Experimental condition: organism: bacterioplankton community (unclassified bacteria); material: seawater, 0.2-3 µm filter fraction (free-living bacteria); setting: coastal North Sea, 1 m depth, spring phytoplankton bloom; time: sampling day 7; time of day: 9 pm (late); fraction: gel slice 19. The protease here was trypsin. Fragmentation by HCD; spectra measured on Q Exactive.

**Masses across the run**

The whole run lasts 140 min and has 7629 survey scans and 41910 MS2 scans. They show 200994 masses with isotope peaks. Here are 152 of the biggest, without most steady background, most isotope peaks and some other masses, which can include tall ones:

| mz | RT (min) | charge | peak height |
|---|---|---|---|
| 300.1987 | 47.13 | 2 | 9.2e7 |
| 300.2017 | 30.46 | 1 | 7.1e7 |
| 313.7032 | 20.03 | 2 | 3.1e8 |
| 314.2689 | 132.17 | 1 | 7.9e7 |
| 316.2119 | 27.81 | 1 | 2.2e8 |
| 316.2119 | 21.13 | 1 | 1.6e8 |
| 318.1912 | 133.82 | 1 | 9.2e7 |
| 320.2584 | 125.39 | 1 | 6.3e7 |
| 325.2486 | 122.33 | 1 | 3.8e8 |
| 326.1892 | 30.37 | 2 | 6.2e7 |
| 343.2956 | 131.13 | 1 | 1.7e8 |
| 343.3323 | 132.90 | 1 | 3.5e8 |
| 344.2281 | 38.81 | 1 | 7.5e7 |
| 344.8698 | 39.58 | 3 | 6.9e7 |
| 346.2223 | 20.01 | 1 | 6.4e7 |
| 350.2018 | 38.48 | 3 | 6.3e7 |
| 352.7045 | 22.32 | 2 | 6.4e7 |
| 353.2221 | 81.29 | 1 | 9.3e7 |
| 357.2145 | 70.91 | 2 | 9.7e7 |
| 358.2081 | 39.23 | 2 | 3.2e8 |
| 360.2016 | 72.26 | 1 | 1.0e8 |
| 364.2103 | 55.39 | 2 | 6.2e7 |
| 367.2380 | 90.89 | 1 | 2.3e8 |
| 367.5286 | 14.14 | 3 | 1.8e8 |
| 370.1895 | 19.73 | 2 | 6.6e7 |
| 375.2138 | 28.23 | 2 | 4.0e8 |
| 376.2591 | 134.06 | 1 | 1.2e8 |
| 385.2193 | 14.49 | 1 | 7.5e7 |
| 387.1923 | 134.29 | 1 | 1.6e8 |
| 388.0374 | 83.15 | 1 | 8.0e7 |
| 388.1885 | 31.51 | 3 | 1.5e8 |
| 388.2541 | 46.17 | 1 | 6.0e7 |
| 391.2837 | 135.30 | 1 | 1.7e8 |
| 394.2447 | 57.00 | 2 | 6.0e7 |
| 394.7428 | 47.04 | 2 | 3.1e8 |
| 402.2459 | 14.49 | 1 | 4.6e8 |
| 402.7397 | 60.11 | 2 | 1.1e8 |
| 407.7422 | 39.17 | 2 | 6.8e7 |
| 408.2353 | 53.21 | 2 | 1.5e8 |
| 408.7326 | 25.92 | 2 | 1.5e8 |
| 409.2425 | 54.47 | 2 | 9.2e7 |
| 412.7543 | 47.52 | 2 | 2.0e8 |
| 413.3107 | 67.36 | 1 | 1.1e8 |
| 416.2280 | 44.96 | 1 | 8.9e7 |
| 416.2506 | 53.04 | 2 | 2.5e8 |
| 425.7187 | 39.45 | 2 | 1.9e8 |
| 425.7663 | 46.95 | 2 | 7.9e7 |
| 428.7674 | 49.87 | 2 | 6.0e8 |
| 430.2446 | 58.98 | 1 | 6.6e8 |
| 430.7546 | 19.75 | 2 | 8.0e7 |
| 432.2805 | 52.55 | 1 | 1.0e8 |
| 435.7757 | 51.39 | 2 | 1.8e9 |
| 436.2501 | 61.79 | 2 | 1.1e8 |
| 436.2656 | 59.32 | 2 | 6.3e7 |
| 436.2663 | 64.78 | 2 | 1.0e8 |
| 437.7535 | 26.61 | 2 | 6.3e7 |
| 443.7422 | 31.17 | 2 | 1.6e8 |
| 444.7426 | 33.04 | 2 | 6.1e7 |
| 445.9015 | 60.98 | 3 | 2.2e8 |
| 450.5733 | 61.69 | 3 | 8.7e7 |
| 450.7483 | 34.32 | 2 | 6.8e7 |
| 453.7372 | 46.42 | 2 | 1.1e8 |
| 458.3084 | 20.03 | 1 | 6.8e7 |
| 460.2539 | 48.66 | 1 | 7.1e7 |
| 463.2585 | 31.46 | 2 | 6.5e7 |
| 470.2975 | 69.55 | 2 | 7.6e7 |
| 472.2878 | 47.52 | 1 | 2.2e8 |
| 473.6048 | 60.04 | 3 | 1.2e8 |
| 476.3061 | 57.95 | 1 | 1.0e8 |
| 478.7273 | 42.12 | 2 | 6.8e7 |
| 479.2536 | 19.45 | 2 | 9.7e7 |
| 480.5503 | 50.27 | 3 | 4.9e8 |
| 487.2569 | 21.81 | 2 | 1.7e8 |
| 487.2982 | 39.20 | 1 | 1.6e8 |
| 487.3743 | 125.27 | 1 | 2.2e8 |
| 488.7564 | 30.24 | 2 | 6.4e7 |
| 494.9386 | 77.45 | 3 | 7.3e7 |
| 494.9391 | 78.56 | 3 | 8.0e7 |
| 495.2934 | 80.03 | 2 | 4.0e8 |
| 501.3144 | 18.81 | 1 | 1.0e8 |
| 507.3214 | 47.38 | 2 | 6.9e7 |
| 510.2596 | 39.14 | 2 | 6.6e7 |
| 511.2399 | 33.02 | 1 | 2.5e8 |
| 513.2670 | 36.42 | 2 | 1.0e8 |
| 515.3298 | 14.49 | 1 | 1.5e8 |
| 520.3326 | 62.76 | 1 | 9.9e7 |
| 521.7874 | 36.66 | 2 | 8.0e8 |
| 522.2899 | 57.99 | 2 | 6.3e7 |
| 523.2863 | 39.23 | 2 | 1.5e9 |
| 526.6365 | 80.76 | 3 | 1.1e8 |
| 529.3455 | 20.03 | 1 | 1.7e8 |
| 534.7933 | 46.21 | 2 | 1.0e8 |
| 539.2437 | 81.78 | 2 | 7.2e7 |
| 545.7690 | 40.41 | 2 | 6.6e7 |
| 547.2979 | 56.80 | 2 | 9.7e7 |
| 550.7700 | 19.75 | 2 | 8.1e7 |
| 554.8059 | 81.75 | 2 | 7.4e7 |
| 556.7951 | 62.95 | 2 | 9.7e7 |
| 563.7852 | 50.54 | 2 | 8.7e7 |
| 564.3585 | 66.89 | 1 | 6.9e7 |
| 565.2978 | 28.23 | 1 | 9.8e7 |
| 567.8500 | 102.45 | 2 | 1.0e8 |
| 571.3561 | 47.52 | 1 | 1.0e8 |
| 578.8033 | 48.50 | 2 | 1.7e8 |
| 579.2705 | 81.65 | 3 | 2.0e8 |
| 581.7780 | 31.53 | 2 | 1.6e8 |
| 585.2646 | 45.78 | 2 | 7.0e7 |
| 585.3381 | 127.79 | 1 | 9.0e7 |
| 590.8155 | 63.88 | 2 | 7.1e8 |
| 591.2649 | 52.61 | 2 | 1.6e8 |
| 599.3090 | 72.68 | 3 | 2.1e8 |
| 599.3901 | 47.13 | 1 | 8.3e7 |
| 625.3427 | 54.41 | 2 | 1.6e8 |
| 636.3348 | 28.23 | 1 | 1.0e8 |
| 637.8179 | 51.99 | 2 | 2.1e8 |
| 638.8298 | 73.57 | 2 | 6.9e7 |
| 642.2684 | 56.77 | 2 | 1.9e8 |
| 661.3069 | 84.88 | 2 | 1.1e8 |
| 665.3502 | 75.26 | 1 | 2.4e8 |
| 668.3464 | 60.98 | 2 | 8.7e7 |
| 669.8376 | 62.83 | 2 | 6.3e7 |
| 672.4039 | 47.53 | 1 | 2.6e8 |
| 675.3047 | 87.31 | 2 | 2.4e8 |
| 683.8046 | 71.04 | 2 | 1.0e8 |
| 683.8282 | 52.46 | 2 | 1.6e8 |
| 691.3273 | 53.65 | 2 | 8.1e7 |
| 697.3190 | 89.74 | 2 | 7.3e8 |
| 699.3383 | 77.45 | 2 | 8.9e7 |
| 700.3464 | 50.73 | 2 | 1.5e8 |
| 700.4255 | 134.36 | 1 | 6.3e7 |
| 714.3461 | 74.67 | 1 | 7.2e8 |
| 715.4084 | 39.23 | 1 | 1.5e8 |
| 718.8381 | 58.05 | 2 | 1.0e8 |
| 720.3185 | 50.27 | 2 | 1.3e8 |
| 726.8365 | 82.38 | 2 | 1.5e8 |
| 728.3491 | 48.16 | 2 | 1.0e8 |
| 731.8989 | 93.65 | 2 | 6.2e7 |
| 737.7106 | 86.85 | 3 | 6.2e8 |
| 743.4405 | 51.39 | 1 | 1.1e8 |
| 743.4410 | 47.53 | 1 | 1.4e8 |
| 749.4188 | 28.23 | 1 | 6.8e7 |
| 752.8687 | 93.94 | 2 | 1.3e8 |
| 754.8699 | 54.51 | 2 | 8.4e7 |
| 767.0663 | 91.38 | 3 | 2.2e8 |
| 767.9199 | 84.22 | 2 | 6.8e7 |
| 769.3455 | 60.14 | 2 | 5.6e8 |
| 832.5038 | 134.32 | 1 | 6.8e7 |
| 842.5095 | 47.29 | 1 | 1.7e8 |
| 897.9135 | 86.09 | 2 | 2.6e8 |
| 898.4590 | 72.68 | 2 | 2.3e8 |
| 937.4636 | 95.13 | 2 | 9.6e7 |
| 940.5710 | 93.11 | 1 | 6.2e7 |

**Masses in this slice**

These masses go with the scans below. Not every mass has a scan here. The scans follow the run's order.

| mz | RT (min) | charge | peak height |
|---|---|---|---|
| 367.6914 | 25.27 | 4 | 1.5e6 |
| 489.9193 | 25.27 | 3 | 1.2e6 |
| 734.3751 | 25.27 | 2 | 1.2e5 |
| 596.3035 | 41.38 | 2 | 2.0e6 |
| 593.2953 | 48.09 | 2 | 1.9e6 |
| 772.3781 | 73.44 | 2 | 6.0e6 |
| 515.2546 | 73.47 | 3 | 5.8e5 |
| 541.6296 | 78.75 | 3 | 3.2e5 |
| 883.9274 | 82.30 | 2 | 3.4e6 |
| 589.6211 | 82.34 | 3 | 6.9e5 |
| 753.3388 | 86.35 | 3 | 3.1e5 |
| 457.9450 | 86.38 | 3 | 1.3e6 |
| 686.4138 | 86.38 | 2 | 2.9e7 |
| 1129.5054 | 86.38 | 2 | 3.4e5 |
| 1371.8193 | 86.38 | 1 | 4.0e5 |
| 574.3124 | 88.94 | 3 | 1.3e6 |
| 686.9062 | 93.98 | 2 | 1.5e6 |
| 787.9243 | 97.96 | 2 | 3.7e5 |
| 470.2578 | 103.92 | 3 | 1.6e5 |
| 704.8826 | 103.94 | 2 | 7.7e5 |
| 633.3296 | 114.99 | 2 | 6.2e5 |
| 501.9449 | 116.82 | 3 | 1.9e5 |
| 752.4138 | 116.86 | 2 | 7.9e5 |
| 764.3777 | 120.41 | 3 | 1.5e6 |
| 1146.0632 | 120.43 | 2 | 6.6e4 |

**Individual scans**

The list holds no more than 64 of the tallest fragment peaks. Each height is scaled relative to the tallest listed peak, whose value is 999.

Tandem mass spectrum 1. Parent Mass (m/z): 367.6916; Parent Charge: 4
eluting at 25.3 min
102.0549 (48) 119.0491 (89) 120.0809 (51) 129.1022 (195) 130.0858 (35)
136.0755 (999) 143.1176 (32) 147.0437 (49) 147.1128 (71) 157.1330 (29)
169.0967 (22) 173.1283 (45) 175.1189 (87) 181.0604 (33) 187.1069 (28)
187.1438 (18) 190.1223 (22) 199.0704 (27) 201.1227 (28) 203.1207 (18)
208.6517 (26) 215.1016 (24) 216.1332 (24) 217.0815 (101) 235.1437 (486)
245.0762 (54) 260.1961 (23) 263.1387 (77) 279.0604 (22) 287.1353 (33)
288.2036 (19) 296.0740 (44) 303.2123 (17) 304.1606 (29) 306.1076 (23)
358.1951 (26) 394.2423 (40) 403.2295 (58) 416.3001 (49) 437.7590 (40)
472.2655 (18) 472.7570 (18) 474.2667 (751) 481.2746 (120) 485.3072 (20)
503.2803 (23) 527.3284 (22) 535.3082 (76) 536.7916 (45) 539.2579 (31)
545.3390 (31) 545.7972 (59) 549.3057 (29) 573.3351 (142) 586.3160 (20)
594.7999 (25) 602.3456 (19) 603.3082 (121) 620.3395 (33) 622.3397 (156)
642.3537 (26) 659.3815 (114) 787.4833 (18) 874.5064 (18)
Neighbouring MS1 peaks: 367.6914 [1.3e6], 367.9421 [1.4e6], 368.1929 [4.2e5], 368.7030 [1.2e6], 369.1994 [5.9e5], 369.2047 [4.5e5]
Possible identities:
1. YVDESSKNELRK (confident, 99%)
Annotation: 136.0755: imm Y | 235.1437: a2 | 129.1022: y1-H2O | 603.3082: y10^2 | 481.2746: y8^2 | 659.3815: y5 | 217.0815: int ES | 263.1387: b2 | 147.1128: y1 | 545.7972: y9^2 | 245.0762: int DE | 416.3001: y3 | 102.0549: imm E | 536.7916: y9-H2O^2 | 394.2423: y6^2 | 437.7590: y7^2 | 130.0858: y1-NH3 | 545.3390: y4 | 187.1069: int VD-CO | 199.0704: int ES-H2O | 642.3537: y5-NH3 | 208.6517: y3^2 | 594.7999: y10-NH3^2 | 215.1016: int VD | 216.1332: int SK | 527.3284: y4-H2O | 472.7570: y8-NH3^2 | 874.5064: y7 | 787.4833: y6 | 472.2655: y8-H2O^2 | 303.2123: y2

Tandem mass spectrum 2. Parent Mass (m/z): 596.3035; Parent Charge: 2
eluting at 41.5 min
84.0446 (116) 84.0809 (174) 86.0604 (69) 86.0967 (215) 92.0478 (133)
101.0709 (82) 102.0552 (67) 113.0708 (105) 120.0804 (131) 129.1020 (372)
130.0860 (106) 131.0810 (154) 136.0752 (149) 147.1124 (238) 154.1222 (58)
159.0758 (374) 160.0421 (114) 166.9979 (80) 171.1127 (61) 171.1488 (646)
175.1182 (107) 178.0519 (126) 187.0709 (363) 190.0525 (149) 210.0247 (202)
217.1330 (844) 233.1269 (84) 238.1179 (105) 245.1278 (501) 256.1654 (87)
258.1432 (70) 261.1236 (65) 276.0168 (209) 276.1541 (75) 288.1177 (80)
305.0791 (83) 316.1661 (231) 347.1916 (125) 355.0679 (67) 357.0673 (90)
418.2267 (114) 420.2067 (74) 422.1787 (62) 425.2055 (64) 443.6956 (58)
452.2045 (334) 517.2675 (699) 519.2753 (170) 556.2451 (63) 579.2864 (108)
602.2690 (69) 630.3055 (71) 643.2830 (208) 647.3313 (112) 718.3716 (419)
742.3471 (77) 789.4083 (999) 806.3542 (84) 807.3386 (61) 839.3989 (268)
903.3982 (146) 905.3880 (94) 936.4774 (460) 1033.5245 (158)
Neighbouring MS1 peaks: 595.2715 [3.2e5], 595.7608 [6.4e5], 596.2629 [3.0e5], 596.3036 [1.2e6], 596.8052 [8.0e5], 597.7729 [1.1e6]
Possible identities:
1. GTPFAAQTAAEK (confident, 99%)
Annotation: 789.4083: y8 | 517.2675: y10^2 | 936.4774: y9 | 718.3716: y7 | 159.0758: b2 | 129.1020: y1-H2O | 147.1124: y1 | 316.1661: int PFA | 84.0809: imm K-NH3 | 519.2753: y5 | 1033.5245: y10 | 131.0810: a2 | 120.0804: imm F | 347.1916: y3 | 84.0446: imm E-H2O | 418.2267: y4 | 647.3313: y6 | 130.0860: y1-NH3 | 238.1179: b3-H2O | 101.0709: imm Q | 276.1541: y2 | 630.3055: y6-NH3 | 258.1432: y2-H2O | 102.0552: imm E

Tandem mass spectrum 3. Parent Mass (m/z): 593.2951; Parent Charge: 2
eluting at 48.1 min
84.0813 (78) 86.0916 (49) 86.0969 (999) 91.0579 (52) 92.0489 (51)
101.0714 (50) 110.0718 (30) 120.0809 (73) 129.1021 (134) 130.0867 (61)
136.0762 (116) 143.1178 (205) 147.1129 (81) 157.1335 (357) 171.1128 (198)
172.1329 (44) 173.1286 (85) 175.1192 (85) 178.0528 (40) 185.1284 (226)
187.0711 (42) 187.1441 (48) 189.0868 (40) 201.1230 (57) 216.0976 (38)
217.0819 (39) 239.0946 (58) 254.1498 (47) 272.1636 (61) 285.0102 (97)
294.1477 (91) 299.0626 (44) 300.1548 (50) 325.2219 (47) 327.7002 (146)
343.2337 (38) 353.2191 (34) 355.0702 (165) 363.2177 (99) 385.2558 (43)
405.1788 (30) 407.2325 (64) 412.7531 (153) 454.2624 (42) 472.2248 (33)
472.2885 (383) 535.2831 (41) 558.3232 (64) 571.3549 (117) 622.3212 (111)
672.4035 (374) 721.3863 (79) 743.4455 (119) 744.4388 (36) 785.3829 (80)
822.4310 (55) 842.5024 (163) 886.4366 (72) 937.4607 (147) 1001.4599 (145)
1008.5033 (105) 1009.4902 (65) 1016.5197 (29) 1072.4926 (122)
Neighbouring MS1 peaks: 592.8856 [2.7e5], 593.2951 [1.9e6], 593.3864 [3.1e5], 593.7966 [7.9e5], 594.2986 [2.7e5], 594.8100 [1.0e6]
Possible identities:
1. IADTYSQLM[Oxidation]K (confident, 99%)
Annotation: 86.0969: imm L/I | 157.1335: a2 | 185.1284: b2 | 937.4607: y8-CH4SO | 1001.4599: y8 | 129.1021: y1-H2O | 1072.4926: y9 | 136.0762: imm Y | 622.3212: y5 | 1008.5033: y9-CH4SO | 294.1477: y2 | 147.1129: y1 | 785.3829: y6 | 721.3863: y6-CH4SO | 84.0813: imm K-NH3 | 886.4366: y7 | 558.3232: y5-CH4SO | 407.2325: y3 | 130.0867: y1-NH3 | 272.1636: a3 | 822.4310: y7-CH4SO | 101.0714: imm Q | 300.1548: b3 | 535.2831: y4 | 343.2337: y3-CH4SO

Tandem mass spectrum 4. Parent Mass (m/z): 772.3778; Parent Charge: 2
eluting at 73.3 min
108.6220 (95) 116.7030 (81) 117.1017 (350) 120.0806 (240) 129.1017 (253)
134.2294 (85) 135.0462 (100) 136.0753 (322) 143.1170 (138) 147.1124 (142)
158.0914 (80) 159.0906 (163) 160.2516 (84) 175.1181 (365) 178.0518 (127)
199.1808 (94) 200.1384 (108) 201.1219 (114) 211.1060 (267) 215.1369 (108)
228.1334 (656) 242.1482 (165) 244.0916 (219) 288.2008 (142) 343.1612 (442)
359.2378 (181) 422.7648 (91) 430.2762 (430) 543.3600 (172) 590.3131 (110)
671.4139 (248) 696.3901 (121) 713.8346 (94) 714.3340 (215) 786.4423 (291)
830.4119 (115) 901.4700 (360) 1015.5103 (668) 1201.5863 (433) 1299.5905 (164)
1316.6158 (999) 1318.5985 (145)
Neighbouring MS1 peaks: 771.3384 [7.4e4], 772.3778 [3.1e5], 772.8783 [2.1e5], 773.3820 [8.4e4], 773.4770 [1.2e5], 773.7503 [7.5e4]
Possible identities:
1. VQDWNDDQIAAIR (confident, 99%)
Annotation: 1316.6158: y11 | 1015.5103: y9 | 228.1334: b2 | 343.1612: b3 | 1201.5863: y10 | 430.2762: y4 | 175.1181: y1 | 901.4700: y8 | 786.4423: y7 | 211.1060: b2-NH3 | 671.4139: y6 | 244.0916: int QD | 714.3340: y12-NH3^2 | 359.2378: y3 | 543.3600: y5 | 242.1482: int QI | 1299.5905: y11-NH3 | 159.0906: imm W | 288.2008: y2 | 200.1384: a2 | 713.8346: y12-H2O^2 | 158.0914: y1-NH3

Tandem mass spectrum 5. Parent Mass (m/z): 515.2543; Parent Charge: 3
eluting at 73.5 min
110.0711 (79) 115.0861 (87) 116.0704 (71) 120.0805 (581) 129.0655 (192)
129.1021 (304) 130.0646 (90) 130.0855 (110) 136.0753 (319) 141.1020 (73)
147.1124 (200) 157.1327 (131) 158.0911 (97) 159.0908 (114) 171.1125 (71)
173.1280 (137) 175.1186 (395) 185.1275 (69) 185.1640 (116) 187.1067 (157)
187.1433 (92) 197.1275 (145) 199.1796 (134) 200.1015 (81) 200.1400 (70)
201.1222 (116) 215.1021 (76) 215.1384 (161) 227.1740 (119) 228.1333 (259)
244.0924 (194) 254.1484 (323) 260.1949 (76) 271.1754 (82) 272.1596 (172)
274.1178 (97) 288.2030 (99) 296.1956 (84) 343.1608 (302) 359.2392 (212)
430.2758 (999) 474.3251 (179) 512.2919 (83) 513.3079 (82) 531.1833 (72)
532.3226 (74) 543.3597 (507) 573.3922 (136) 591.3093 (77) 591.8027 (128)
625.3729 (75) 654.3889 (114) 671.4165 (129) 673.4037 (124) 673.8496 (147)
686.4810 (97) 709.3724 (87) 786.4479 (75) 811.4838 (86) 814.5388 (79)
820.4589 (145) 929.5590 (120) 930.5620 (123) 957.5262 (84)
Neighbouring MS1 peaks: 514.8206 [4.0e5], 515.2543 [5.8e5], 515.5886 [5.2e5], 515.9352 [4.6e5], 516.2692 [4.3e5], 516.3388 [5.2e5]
The same neutral mass as scan 4, at another charge and at about the same time. Recurring here: that scan's b3, y1, y2, y3, y4, y5, y6 and y7.
Possible identities:
1. VQDWNDDQIAAIR (confident, 99%)
Annotation: 430.2758: y4 | 543.3597: y5 | 175.1186: y1 | 343.1608: b3 | 228.1333: b2 | 359.2392: y3 | 671.4165: y6 | 159.0908: imm W | 654.3889: y6-NH3 | 288.2030: y2 | 158.0911: y1-NH3 | 271.1754: y2-NH3 | 786.4479: y7 | 531.1833: int DWND | 200.1400: a2

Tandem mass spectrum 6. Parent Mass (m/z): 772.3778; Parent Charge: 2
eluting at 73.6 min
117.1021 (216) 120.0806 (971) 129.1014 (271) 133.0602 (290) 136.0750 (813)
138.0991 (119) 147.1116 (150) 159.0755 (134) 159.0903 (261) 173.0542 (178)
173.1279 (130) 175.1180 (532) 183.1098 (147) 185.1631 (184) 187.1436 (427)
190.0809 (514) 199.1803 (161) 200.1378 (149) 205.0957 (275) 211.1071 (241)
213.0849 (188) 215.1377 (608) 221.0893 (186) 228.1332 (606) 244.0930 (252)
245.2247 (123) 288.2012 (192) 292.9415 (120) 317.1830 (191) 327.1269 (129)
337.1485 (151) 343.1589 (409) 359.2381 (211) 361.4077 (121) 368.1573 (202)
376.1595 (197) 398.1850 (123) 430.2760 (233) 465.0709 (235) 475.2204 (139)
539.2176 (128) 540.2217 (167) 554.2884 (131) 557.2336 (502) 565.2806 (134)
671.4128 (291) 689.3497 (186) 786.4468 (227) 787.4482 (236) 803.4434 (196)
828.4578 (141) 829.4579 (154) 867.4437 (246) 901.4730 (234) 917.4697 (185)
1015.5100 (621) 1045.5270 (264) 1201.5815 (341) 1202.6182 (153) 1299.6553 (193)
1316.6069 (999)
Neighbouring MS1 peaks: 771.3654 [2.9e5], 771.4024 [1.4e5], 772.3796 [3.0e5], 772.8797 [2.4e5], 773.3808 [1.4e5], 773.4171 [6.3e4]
The same precursor as scan 4 and at about the same time. Shared peaks include scan 4's y3, y4, y6, y7, y8, y9, y10 and y11.
Possible identities:
1. VQDWNDDQIAAIR (confident, 99%)
Annotation: 1316.6069: y11 | 1015.5100: y9 | 228.1332: b2 | 175.1180: y1 | 343.1589: b3 | 1201.5815: y10 | 671.4128: y6 | 159.0903: imm W | 211.1071: b2-NH3 | 901.4730: y8 | 430.2760: y4 | 786.4468: y7 | 359.2381: y3 | 288.2012: y2 | 200.1378: a2

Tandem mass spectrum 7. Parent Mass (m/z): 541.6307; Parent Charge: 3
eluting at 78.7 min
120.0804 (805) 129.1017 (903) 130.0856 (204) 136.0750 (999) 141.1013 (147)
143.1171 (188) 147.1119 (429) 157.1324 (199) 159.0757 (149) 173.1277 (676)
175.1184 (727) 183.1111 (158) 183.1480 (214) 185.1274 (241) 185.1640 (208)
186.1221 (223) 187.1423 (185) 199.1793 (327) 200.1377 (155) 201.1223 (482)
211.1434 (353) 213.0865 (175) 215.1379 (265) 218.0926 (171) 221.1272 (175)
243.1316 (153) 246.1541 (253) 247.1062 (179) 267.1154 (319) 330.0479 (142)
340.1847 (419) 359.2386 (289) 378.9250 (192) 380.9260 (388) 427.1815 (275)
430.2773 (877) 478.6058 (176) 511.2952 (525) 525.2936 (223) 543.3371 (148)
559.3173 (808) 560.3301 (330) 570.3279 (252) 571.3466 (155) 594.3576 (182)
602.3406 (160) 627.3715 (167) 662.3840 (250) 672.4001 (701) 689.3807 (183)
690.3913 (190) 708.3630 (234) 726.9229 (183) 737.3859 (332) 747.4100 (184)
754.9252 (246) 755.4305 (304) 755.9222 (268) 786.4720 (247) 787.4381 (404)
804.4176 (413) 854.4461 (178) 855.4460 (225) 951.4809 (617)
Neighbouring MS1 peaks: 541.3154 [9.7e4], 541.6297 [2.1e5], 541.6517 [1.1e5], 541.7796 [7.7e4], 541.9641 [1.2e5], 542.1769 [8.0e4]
Possible identities:
1. GKPLEPDVDLEAIAR (confident, 99%)
Annotation: 430.2773: y4 | 559.3173: y5 | 175.1184: y1 | 672.4001: y6 | 951.4809: b9 | 340.1847: int PLE | 787.4381: y7 | 737.3859: b7 | 359.2386: y3 | 427.1815: int PDVD | 246.1541: y2 | 186.1221: b2 | 525.2936: b5

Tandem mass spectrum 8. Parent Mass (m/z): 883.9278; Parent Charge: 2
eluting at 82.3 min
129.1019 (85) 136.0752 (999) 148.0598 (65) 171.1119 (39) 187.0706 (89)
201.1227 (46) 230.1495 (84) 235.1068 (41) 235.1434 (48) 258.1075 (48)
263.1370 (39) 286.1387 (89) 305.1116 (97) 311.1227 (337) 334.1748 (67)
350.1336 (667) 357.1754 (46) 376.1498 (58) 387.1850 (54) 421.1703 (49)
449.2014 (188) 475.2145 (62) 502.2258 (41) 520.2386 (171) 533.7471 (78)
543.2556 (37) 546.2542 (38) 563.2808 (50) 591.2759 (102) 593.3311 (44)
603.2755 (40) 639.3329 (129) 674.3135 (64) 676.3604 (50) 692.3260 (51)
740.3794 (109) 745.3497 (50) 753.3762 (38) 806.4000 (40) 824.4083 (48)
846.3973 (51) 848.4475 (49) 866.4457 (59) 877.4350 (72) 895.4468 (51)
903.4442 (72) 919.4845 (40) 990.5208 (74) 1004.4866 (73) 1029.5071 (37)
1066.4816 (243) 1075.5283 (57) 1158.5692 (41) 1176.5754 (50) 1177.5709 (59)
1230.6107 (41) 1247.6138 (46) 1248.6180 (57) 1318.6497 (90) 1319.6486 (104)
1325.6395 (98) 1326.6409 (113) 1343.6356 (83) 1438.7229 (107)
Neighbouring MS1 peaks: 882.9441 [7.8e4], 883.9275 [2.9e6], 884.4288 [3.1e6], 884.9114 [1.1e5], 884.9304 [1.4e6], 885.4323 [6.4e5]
Possible identities:
1. DAYVAATATYTKSLYE (confident, 99%)
Annotation: 136.0752: imm Y | 350.1336: b3 | 311.1227: y2 | 449.2014: b4 | 520.2386: b5 | 639.3329: y5 | 1326.6409: b13-H2O isotope | 740.3794: y6 | 1438.7229: b14-H2O | 1319.6486: y12 isotope | 591.2759: b6 | 1325.6395: b13-H2O | 1318.6497: y12 | 187.0706: b2 | 230.1495: int TK | 1343.6356: b13 | 1004.4866: y8 | 903.4442: y7 | 334.1748: int AYV | 148.0598: y1 | 674.3135: b7-H2O | 1177.5709: y10 isotope | 1248.6180: y11 isotope | 1075.5283: y9 | 692.3260: b7 | 846.3973: b9-H2O | 563.2808: a6 | 745.3497: b8-H2O | 1176.5754: y10 | 235.1434: int YV-CO | 1247.6138: y11 | 201.1227: int SL | 1158.5692: y10-H2O | 502.2258: b5-H2O | 235.1068: int AY | 171.1119: int VA | 263.1370: int YV

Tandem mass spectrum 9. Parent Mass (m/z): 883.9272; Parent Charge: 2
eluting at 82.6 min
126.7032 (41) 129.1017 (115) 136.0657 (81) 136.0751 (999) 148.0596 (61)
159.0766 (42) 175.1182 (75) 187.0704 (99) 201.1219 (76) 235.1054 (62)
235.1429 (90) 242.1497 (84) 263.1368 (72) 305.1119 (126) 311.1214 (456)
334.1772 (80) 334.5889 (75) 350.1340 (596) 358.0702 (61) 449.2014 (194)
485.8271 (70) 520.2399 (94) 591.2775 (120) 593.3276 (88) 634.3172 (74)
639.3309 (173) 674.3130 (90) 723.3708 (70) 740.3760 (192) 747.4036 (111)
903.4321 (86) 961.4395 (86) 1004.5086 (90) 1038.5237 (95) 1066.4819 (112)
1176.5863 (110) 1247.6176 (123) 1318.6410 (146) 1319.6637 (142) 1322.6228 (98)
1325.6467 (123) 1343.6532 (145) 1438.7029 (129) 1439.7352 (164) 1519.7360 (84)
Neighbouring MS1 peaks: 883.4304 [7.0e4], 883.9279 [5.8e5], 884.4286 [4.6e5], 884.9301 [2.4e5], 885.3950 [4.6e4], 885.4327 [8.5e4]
The same precursor as scan 8 and at about the same time. The peaks in common include that scan's y2, y5, y6, y7, y8, y10, y11 and y12.
Possible identities:
1. DAYVAATATYTKSLYE (confident, 99%)
Annotation: 136.0751: imm Y | 350.1340: b3 | 311.1214: y2 | 449.2014: b4 | 740.3760: y6 | 639.3309: y5 | 1318.6410: y12 | 1343.6532: b13 | 1438.7029: b14-H2O | 1247.6176: y11 | 1325.6467: b13-H2O | 591.2775: b6 | 1176.5863: y10 | 187.0704: b2 | 520.2399: b5 | 674.3130: b7-H2O | 235.1429: int YV-CO | 1004.5086: y8 | 903.4321: y7 | 242.1497: int VAA | 334.1772: int AYV | 201.1219: int SL | 263.1368: int YV | 235.1054: int AY | 148.0596: y1 | 159.0766: a2

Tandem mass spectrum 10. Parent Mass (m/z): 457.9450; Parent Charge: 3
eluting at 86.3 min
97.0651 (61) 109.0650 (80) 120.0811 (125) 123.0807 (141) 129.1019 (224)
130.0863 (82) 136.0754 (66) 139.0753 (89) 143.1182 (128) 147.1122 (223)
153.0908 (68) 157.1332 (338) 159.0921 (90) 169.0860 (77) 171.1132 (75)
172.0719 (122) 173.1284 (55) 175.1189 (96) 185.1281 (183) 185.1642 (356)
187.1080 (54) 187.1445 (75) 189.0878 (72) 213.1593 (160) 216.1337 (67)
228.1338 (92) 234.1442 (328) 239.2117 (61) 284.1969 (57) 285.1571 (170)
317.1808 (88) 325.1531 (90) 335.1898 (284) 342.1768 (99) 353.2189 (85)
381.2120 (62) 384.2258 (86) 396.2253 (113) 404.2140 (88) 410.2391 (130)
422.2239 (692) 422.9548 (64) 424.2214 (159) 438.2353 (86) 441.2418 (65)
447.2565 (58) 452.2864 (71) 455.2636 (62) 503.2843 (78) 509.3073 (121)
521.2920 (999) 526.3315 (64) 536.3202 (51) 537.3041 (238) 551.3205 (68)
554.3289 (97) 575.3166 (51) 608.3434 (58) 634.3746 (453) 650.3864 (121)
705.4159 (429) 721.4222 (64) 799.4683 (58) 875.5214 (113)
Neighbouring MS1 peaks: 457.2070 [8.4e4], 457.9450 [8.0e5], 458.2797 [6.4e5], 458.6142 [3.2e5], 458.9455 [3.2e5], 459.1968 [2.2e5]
Possible identities:
1. VLNGLGIAIVSTSK (confident, 99%)
Annotation: 521.2920: y5 | 422.2239: y4 | 634.3746: y6 | 705.4159: y7 | 185.1642: a2 | 157.1332: int IA-CO | 234.1442: y2 | 335.1898: y3 | 537.3041: b6-NH3 | 129.1019: y1-H2O | 147.1122: y1 | 185.1281: int IA | 285.1571: int LNG | 213.1593: b2 | 143.1182: int GL-CO | 172.0719: int NG | 650.3864: b7-NH3 | 875.5214: y9 | 342.1768: int NGLG | 554.3289: b6 | 228.1338: int LN | 159.0921: y3-H2O^2 | 404.2140: y4-H2O | 317.1808: y3-H2O | 384.2258: b4 | 130.0863: y1-NH3 | 503.2843: y5-H2O | 171.1132: int GL | 189.0878: int ST | 216.1337: y2-H2O | 526.3315: a6 | 721.4222: b8-NH3 | 284.1969: int LGI | 187.1080: int VS | 536.3202: b6-H2O

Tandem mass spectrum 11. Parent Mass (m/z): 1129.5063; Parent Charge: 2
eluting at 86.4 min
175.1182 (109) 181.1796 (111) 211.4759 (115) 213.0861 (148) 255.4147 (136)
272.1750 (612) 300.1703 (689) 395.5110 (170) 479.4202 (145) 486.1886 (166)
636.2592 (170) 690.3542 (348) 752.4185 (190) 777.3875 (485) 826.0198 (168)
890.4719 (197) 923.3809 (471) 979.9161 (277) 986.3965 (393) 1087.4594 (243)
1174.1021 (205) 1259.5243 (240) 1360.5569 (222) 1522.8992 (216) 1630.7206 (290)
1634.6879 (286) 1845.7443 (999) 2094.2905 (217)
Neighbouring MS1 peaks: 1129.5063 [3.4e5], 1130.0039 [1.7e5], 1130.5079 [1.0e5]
Possible identities:
1. WLIPDSADTTATSTNC[Carbamidomethyl]AYDR (fairly confident, 90%)
Annotation: 1845.7443: y17 | 300.1703: b2 | 272.1750: a2 | 923.3809: y17^2 | 986.3965: y8 | 979.9161: y18^2 | 1087.4594: y9 | 1259.5243: y11 | 1360.5569: y12 | 213.0861: int PD | 175.1182: y1

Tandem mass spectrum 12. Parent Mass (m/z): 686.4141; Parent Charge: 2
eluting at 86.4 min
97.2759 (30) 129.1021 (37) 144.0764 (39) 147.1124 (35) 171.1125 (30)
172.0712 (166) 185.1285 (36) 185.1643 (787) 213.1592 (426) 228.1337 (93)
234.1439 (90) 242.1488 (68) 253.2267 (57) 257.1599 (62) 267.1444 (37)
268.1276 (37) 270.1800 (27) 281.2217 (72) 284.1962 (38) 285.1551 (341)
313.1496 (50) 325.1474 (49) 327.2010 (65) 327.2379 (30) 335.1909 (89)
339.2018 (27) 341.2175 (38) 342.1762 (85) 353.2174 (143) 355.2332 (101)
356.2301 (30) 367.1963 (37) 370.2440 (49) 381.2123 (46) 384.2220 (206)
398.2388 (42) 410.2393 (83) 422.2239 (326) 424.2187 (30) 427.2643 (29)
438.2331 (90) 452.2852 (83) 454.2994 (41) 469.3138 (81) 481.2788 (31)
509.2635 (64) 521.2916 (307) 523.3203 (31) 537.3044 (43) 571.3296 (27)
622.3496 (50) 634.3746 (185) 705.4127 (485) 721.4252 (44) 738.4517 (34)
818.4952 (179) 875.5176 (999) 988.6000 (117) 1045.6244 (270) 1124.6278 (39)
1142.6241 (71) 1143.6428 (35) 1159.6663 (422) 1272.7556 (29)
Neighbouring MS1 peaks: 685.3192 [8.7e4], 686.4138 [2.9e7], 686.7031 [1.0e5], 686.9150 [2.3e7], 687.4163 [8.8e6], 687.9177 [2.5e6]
Same neutral mass as scan 10, at another charge and at about the same time. Recurring here: scan 10's y1, y2, y3, y4, y5, y6, y7 and y9.
Possible identities:
1. VLNGLGIAIVSTSK (confident, 99%)
Annotation: 875.5176: y9 | 185.1643: a2 | 705.4127: y7 | 213.1592: b2 | 1159.6663: y12 | 285.1551: int LNG | 422.2239: y4 | 521.2916: y5 | 1045.6244: y11 | 384.2220: b4 | 634.3746: y6 | 818.4952: y8 | 172.0712: int NG | 988.6000: y10 | 355.2332: int LGIA | 228.1337: int LN | 234.1439: y2 | 335.1909: y3 | 342.1762: int NGLG | 242.1488: int GIA | 327.2010: b3 | 721.4252: b8-NH3 | 537.3044: b6-NH3 | 398.2388: int LNGL | 144.0764: int NG-CO | 341.2175: int GLGI | 284.1962: int LGI | 129.1021: y1-H2O | 367.1963: b4-NH3 | 185.1285: int IA | 147.1124: y1 | 738.4517: b8 | 523.3203: y11^2 | 171.1125: int GL | 356.2301: a4 | 1272.7556: y13 | 571.3296: y12-H2O^2

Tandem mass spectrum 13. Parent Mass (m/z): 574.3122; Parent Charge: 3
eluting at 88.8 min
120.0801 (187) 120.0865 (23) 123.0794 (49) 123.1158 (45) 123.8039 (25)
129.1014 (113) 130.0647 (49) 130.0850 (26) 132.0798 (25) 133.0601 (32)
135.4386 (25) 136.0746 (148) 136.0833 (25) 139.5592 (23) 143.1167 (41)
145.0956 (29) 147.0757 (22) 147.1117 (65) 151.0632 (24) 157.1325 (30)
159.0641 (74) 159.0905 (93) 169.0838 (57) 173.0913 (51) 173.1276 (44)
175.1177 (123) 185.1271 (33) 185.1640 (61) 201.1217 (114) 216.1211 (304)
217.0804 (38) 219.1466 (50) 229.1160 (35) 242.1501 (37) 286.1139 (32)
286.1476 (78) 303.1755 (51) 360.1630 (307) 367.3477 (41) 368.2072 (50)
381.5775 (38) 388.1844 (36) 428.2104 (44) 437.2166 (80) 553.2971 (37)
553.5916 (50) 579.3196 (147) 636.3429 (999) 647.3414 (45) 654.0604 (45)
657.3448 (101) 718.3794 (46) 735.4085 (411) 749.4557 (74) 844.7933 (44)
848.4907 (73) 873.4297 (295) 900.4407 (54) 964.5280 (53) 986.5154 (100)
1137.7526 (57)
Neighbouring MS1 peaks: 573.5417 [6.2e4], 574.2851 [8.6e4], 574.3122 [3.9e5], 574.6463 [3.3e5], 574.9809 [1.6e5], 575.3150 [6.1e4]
Possible identities:
1. SLRASATGELIFDNVK (tentative, 55%)
2. something else (tentative, 45%)
Annotation: 735.4085: y6 | 873.4297: b9 | 120.0801: imm F | 201.1217: b2 | 129.1014: y1-H2O | 986.5154: b10 | 437.2166: b9^2 | 848.4907: y7 | 147.1117: y1 | 368.2072: y6^2 | 718.3794: y6-NH3 | 647.3414: y12^2 | 428.2104: b9-H2O^2 | 173.1276: a2 | 130.0850: y1-NH3

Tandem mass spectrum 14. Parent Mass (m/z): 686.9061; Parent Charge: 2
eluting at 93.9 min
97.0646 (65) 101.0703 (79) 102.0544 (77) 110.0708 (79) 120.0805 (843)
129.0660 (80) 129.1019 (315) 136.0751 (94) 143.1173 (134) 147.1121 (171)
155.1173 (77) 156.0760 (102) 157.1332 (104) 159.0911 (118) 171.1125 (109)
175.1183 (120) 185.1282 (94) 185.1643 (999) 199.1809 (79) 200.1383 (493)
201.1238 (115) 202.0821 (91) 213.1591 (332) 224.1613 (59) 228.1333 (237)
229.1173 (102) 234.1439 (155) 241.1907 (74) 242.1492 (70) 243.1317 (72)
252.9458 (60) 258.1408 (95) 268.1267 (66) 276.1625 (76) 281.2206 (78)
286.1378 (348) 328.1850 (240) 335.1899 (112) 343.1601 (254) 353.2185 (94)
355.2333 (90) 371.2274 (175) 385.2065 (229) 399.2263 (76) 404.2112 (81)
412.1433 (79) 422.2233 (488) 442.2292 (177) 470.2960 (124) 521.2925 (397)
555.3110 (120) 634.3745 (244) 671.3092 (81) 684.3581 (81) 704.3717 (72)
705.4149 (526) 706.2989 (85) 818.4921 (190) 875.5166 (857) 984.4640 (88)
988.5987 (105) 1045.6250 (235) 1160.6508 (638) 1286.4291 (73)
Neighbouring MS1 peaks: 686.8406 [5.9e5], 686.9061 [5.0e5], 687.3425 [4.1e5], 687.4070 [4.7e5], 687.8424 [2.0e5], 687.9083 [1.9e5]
Relative to scan 12, the neutral mass is about 0.98 Da heavier. The peaks in common include that scan's y4, y5, y6, y7, y8, y9, y10 and y11. Shifted by that mass: that scan's b3 to 328.1850, b4 to 385.2065, y12 to 1160.6508.
Possible identities:
1. VLN[Deamidated]GLGIAIVSTSK (confident, 99%)
Annotation: 185.1643: a2 | 875.5166: y9 | 1160.6508: y12 | 705.4149: y7 | 422.2233: y4 | 521.2925: y5 | 286.1378: int LN[Deamidated]G | 213.1591: b2 | 129.1019: y1-H2O | 343.1601: int N[Deamidated]GLG | 634.3745: y6 | 328.1850: b3 | 228.1333: int GLG | 1045.6250: y11 | 385.2065: b4 | 818.4921: y8 | 371.2274: int AIVS | 147.1121: y1 | 234.1439: y2 | 143.1173: int GL-CO | 555.3110: b6 | 201.1238: int LN[Deamidated]-CO | 335.1899: y3 | 171.1125: int GL | 988.5987: y10 | 157.1332: int IA-CO | 229.1173: int LN[Deamidated] | 185.1282: int IA | 355.2333: int LGIA | 404.2112: y4-H2O | 242.1492: int GIA

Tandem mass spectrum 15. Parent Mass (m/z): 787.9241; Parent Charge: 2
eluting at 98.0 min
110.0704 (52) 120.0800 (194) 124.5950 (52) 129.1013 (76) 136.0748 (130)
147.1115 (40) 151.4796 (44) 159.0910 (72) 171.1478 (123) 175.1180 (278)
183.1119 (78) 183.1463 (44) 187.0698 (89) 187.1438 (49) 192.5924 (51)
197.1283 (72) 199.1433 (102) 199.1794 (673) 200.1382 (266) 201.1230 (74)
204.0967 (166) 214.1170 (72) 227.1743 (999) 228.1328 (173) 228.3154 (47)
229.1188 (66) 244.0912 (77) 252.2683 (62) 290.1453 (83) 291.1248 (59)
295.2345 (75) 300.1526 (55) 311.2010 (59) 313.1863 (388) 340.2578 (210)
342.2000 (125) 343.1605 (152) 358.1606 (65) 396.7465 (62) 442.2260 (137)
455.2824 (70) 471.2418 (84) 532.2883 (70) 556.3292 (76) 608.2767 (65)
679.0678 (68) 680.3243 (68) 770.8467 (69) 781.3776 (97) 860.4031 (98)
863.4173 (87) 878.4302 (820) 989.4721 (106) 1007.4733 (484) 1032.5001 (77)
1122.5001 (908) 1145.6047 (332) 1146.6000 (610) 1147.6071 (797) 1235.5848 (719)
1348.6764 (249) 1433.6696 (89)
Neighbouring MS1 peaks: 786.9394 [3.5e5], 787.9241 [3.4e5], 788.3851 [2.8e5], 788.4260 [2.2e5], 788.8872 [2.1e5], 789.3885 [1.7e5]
Possible identities:
1. ILILDEPTNYLDR (confident, 99%)
Annotation: 227.1743: b2 | 1122.5001: y9 | 878.4302: y7 | 1235.5848: y10 | 199.1794: a2 | 1007.4733: y8 | 175.1180: y1 | 1348.6764: y11 | 340.2578: b3 | 136.0748: imm Y | 342.2000: int ILD | 989.4721: y8-H2O | 781.3776: y6 | 471.2418: int ILDE | 290.1453: y2 | 201.1230: int LD-CO | 455.2824: int LILD | 229.1188: int LD | 358.1606: int LDE

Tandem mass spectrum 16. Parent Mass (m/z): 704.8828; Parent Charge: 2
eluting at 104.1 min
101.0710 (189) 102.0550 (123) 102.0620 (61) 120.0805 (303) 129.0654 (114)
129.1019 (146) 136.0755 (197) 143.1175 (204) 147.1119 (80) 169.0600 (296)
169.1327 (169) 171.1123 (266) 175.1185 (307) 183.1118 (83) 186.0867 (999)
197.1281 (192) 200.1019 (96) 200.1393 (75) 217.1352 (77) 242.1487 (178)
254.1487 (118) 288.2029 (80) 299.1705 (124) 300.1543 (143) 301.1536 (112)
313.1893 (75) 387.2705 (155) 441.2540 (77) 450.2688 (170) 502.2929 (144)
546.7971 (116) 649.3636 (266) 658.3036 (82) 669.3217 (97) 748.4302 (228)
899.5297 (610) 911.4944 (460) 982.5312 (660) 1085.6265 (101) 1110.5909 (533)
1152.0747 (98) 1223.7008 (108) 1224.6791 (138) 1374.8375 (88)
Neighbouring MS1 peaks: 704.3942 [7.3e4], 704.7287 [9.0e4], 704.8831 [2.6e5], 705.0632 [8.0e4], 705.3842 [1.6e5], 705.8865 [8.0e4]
Possible identities:
1. GQIQAYVFDVIR (confident, 99%)
Annotation: 186.0867: b2 | 982.5312: y8 | 1110.5909: y9 | 911.4944: y7 | 175.1185: y1 | 120.0805: imm F | 169.0600: b2-NH3 | 649.3636: y5 | 748.4302: y6 | 136.0755: imm Y | 101.0710: imm Q | 242.1487: int QI | 387.2705: y3 | 502.2929: y4 | 299.1705: b3 | 546.7971: y9-H2O^2 | 200.1019: int QA | 288.2029: y2

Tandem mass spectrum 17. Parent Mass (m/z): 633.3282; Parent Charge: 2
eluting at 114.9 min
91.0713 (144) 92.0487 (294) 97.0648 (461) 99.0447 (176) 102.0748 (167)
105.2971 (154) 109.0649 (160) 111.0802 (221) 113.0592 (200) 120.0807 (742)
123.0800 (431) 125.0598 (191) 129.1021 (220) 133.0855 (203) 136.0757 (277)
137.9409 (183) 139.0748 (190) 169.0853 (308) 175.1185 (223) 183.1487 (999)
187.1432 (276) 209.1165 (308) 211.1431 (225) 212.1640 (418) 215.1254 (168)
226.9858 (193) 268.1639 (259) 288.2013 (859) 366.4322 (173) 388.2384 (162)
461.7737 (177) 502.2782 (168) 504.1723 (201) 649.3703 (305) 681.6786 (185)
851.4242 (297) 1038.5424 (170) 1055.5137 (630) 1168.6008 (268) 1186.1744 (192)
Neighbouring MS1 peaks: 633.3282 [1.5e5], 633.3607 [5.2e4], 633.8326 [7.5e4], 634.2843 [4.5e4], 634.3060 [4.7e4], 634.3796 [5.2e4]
Possible identities:
1. PLGFSDVFDLR (confident, 99%)
Annotation: 183.1487: a2 | 288.2013: y2 | 120.0807: imm F | 1055.5137: y9 | 649.3703: y5 | 851.4242: y7 | 1168.6008: y10 | 268.1639: b3 | 211.1431: b2 | 175.1185: y1

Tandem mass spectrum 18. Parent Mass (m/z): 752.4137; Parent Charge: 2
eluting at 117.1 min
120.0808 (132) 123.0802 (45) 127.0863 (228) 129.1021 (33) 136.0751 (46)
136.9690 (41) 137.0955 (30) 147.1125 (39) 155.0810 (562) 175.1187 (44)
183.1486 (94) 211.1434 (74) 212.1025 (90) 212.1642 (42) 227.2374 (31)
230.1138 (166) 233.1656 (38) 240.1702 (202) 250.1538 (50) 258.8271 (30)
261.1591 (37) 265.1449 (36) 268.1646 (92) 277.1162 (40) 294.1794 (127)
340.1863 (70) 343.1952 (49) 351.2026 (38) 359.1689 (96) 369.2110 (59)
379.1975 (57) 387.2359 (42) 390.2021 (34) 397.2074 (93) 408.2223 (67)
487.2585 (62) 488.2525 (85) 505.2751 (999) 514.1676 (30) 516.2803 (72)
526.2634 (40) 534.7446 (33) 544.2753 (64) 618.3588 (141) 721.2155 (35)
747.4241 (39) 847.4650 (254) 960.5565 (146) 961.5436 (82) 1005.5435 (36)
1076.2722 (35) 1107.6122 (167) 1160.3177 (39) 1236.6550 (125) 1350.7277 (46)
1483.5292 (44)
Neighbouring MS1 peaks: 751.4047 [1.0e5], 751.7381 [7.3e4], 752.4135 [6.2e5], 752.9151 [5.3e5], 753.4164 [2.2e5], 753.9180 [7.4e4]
Possible identities:
1. GPIEFITQIPNFK (confident, 99%)
Annotation: 505.2751: y4 | 155.0810: b2 | 847.4650: y7 | 127.0863: a2 | 240.1702: a3 | 1107.6122: y9 | 230.1138: int TQ | 960.5565: y8 | 618.3588: y5 | 120.0808: imm F | 294.1794: y2 | 1236.6550: y10 | 359.1689: int PNF | 183.1486: int PI-CO | 397.2074: b4 | 268.1646: b3 | 212.1025: int PN | 488.2525: y4-NH3 | 211.1434: int PI | 516.2803: a5 | 340.1863: int PIE | 408.2223: y3 | 544.2753: b5 | 369.2110: a4 | 379.1975: b4-H2O | 250.1538: b3-H2O | 343.1952: int ITQ | 277.1162: int EF | 526.2634: b5-H2O | 147.1125: y1 | 233.1656: int FI-CO | 261.1591: int FI | 390.2021: int IEF | 129.1021: y1-H2O

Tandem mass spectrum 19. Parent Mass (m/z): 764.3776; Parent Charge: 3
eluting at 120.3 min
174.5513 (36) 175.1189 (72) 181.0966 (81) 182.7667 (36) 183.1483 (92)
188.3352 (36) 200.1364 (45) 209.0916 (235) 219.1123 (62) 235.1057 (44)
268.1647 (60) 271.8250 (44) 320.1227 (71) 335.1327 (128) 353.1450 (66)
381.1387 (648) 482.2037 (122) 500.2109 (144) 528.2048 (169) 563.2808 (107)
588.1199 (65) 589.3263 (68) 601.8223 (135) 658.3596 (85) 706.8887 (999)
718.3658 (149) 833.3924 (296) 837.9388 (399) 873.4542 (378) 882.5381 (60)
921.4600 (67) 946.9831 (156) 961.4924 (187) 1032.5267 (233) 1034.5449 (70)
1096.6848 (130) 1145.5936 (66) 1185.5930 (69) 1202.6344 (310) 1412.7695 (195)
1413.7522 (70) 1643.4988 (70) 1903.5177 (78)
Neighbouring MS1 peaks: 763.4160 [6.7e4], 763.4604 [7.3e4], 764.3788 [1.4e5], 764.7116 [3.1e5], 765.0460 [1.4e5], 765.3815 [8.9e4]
Possible identities:
1. EPGDFAFDPLGLAKDEATLER (confident, 99%)
Annotation: 706.8887: y13^2 | 381.1387: b4-H2O | 837.9388: y15^2 | 873.4542: y16^2 | 1202.6344: y11 | 833.3924: y7 | 209.0916: b2-H2O | 1032.5267: y9 | 1412.7695: y13 | 961.4924: y8 | 528.2048: b5-H2O | 946.9831: y17^2 | 718.3658: y6 | 601.8223: y11^2 | 658.3596: y12^2 | 175.1189: y1 | 320.1227: int GDF | 1185.5930: y11-NH3 | 589.3263: y5 | 1145.5936: y10 | 219.1123: int FA | 268.1647: int PLG

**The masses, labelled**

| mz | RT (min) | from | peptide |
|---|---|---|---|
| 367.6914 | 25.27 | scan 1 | YVDESSKNELRK |
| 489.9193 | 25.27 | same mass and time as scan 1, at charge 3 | YVDESSKNELRK |
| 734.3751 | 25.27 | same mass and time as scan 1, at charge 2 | YVDESSKNELRK |
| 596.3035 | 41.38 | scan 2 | GTPFAAQTAAEK |
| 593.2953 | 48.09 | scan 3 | IADTYSQLM[Oxidation]K |
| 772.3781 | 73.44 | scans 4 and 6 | VQDWNDDQIAAIR |
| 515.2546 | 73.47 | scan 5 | VQDWNDDQIAAIR |
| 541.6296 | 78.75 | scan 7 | GKPLEPDVDLEAIAR |
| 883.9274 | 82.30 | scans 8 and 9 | DAYVAATATYTKSLYE |
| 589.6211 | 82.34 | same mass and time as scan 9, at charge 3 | DAYVAATATYTKSLYE |
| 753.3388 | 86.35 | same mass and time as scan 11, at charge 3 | WLIPDSADTTATSTNC[Carbamidomethyl]AYDR |
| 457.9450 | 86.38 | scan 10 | VLNGLGIAIVSTSK |
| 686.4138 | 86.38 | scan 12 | VLNGLGIAIVSTSK |
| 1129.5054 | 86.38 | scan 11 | WLIPDSADTTATSTNC[Carbamidomethyl]AYDR |
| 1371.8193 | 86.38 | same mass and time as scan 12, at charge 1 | VLNGLGIAIVSTSK |
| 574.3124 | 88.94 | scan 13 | SLRASATGELIFDNVK (uncertain) |
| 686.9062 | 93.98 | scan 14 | VLN[Deamidated]GLGIAIVSTSK |
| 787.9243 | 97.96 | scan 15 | ILILDEPTNYLDR |
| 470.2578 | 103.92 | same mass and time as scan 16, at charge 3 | GQIQAYVFDVIR |
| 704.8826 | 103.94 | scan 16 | GQIQAYVFDVIR |
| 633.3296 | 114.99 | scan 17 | PLGFSDVFDLR |
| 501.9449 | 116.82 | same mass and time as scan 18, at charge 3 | GPIEFITQIPNFK |
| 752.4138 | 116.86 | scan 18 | GPIEFITQIPNFK |
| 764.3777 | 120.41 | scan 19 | EPGDFAFDPLGLAKDEATLER |
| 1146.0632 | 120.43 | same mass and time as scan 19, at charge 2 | EPGDFAFDPLGLAKDEATLER |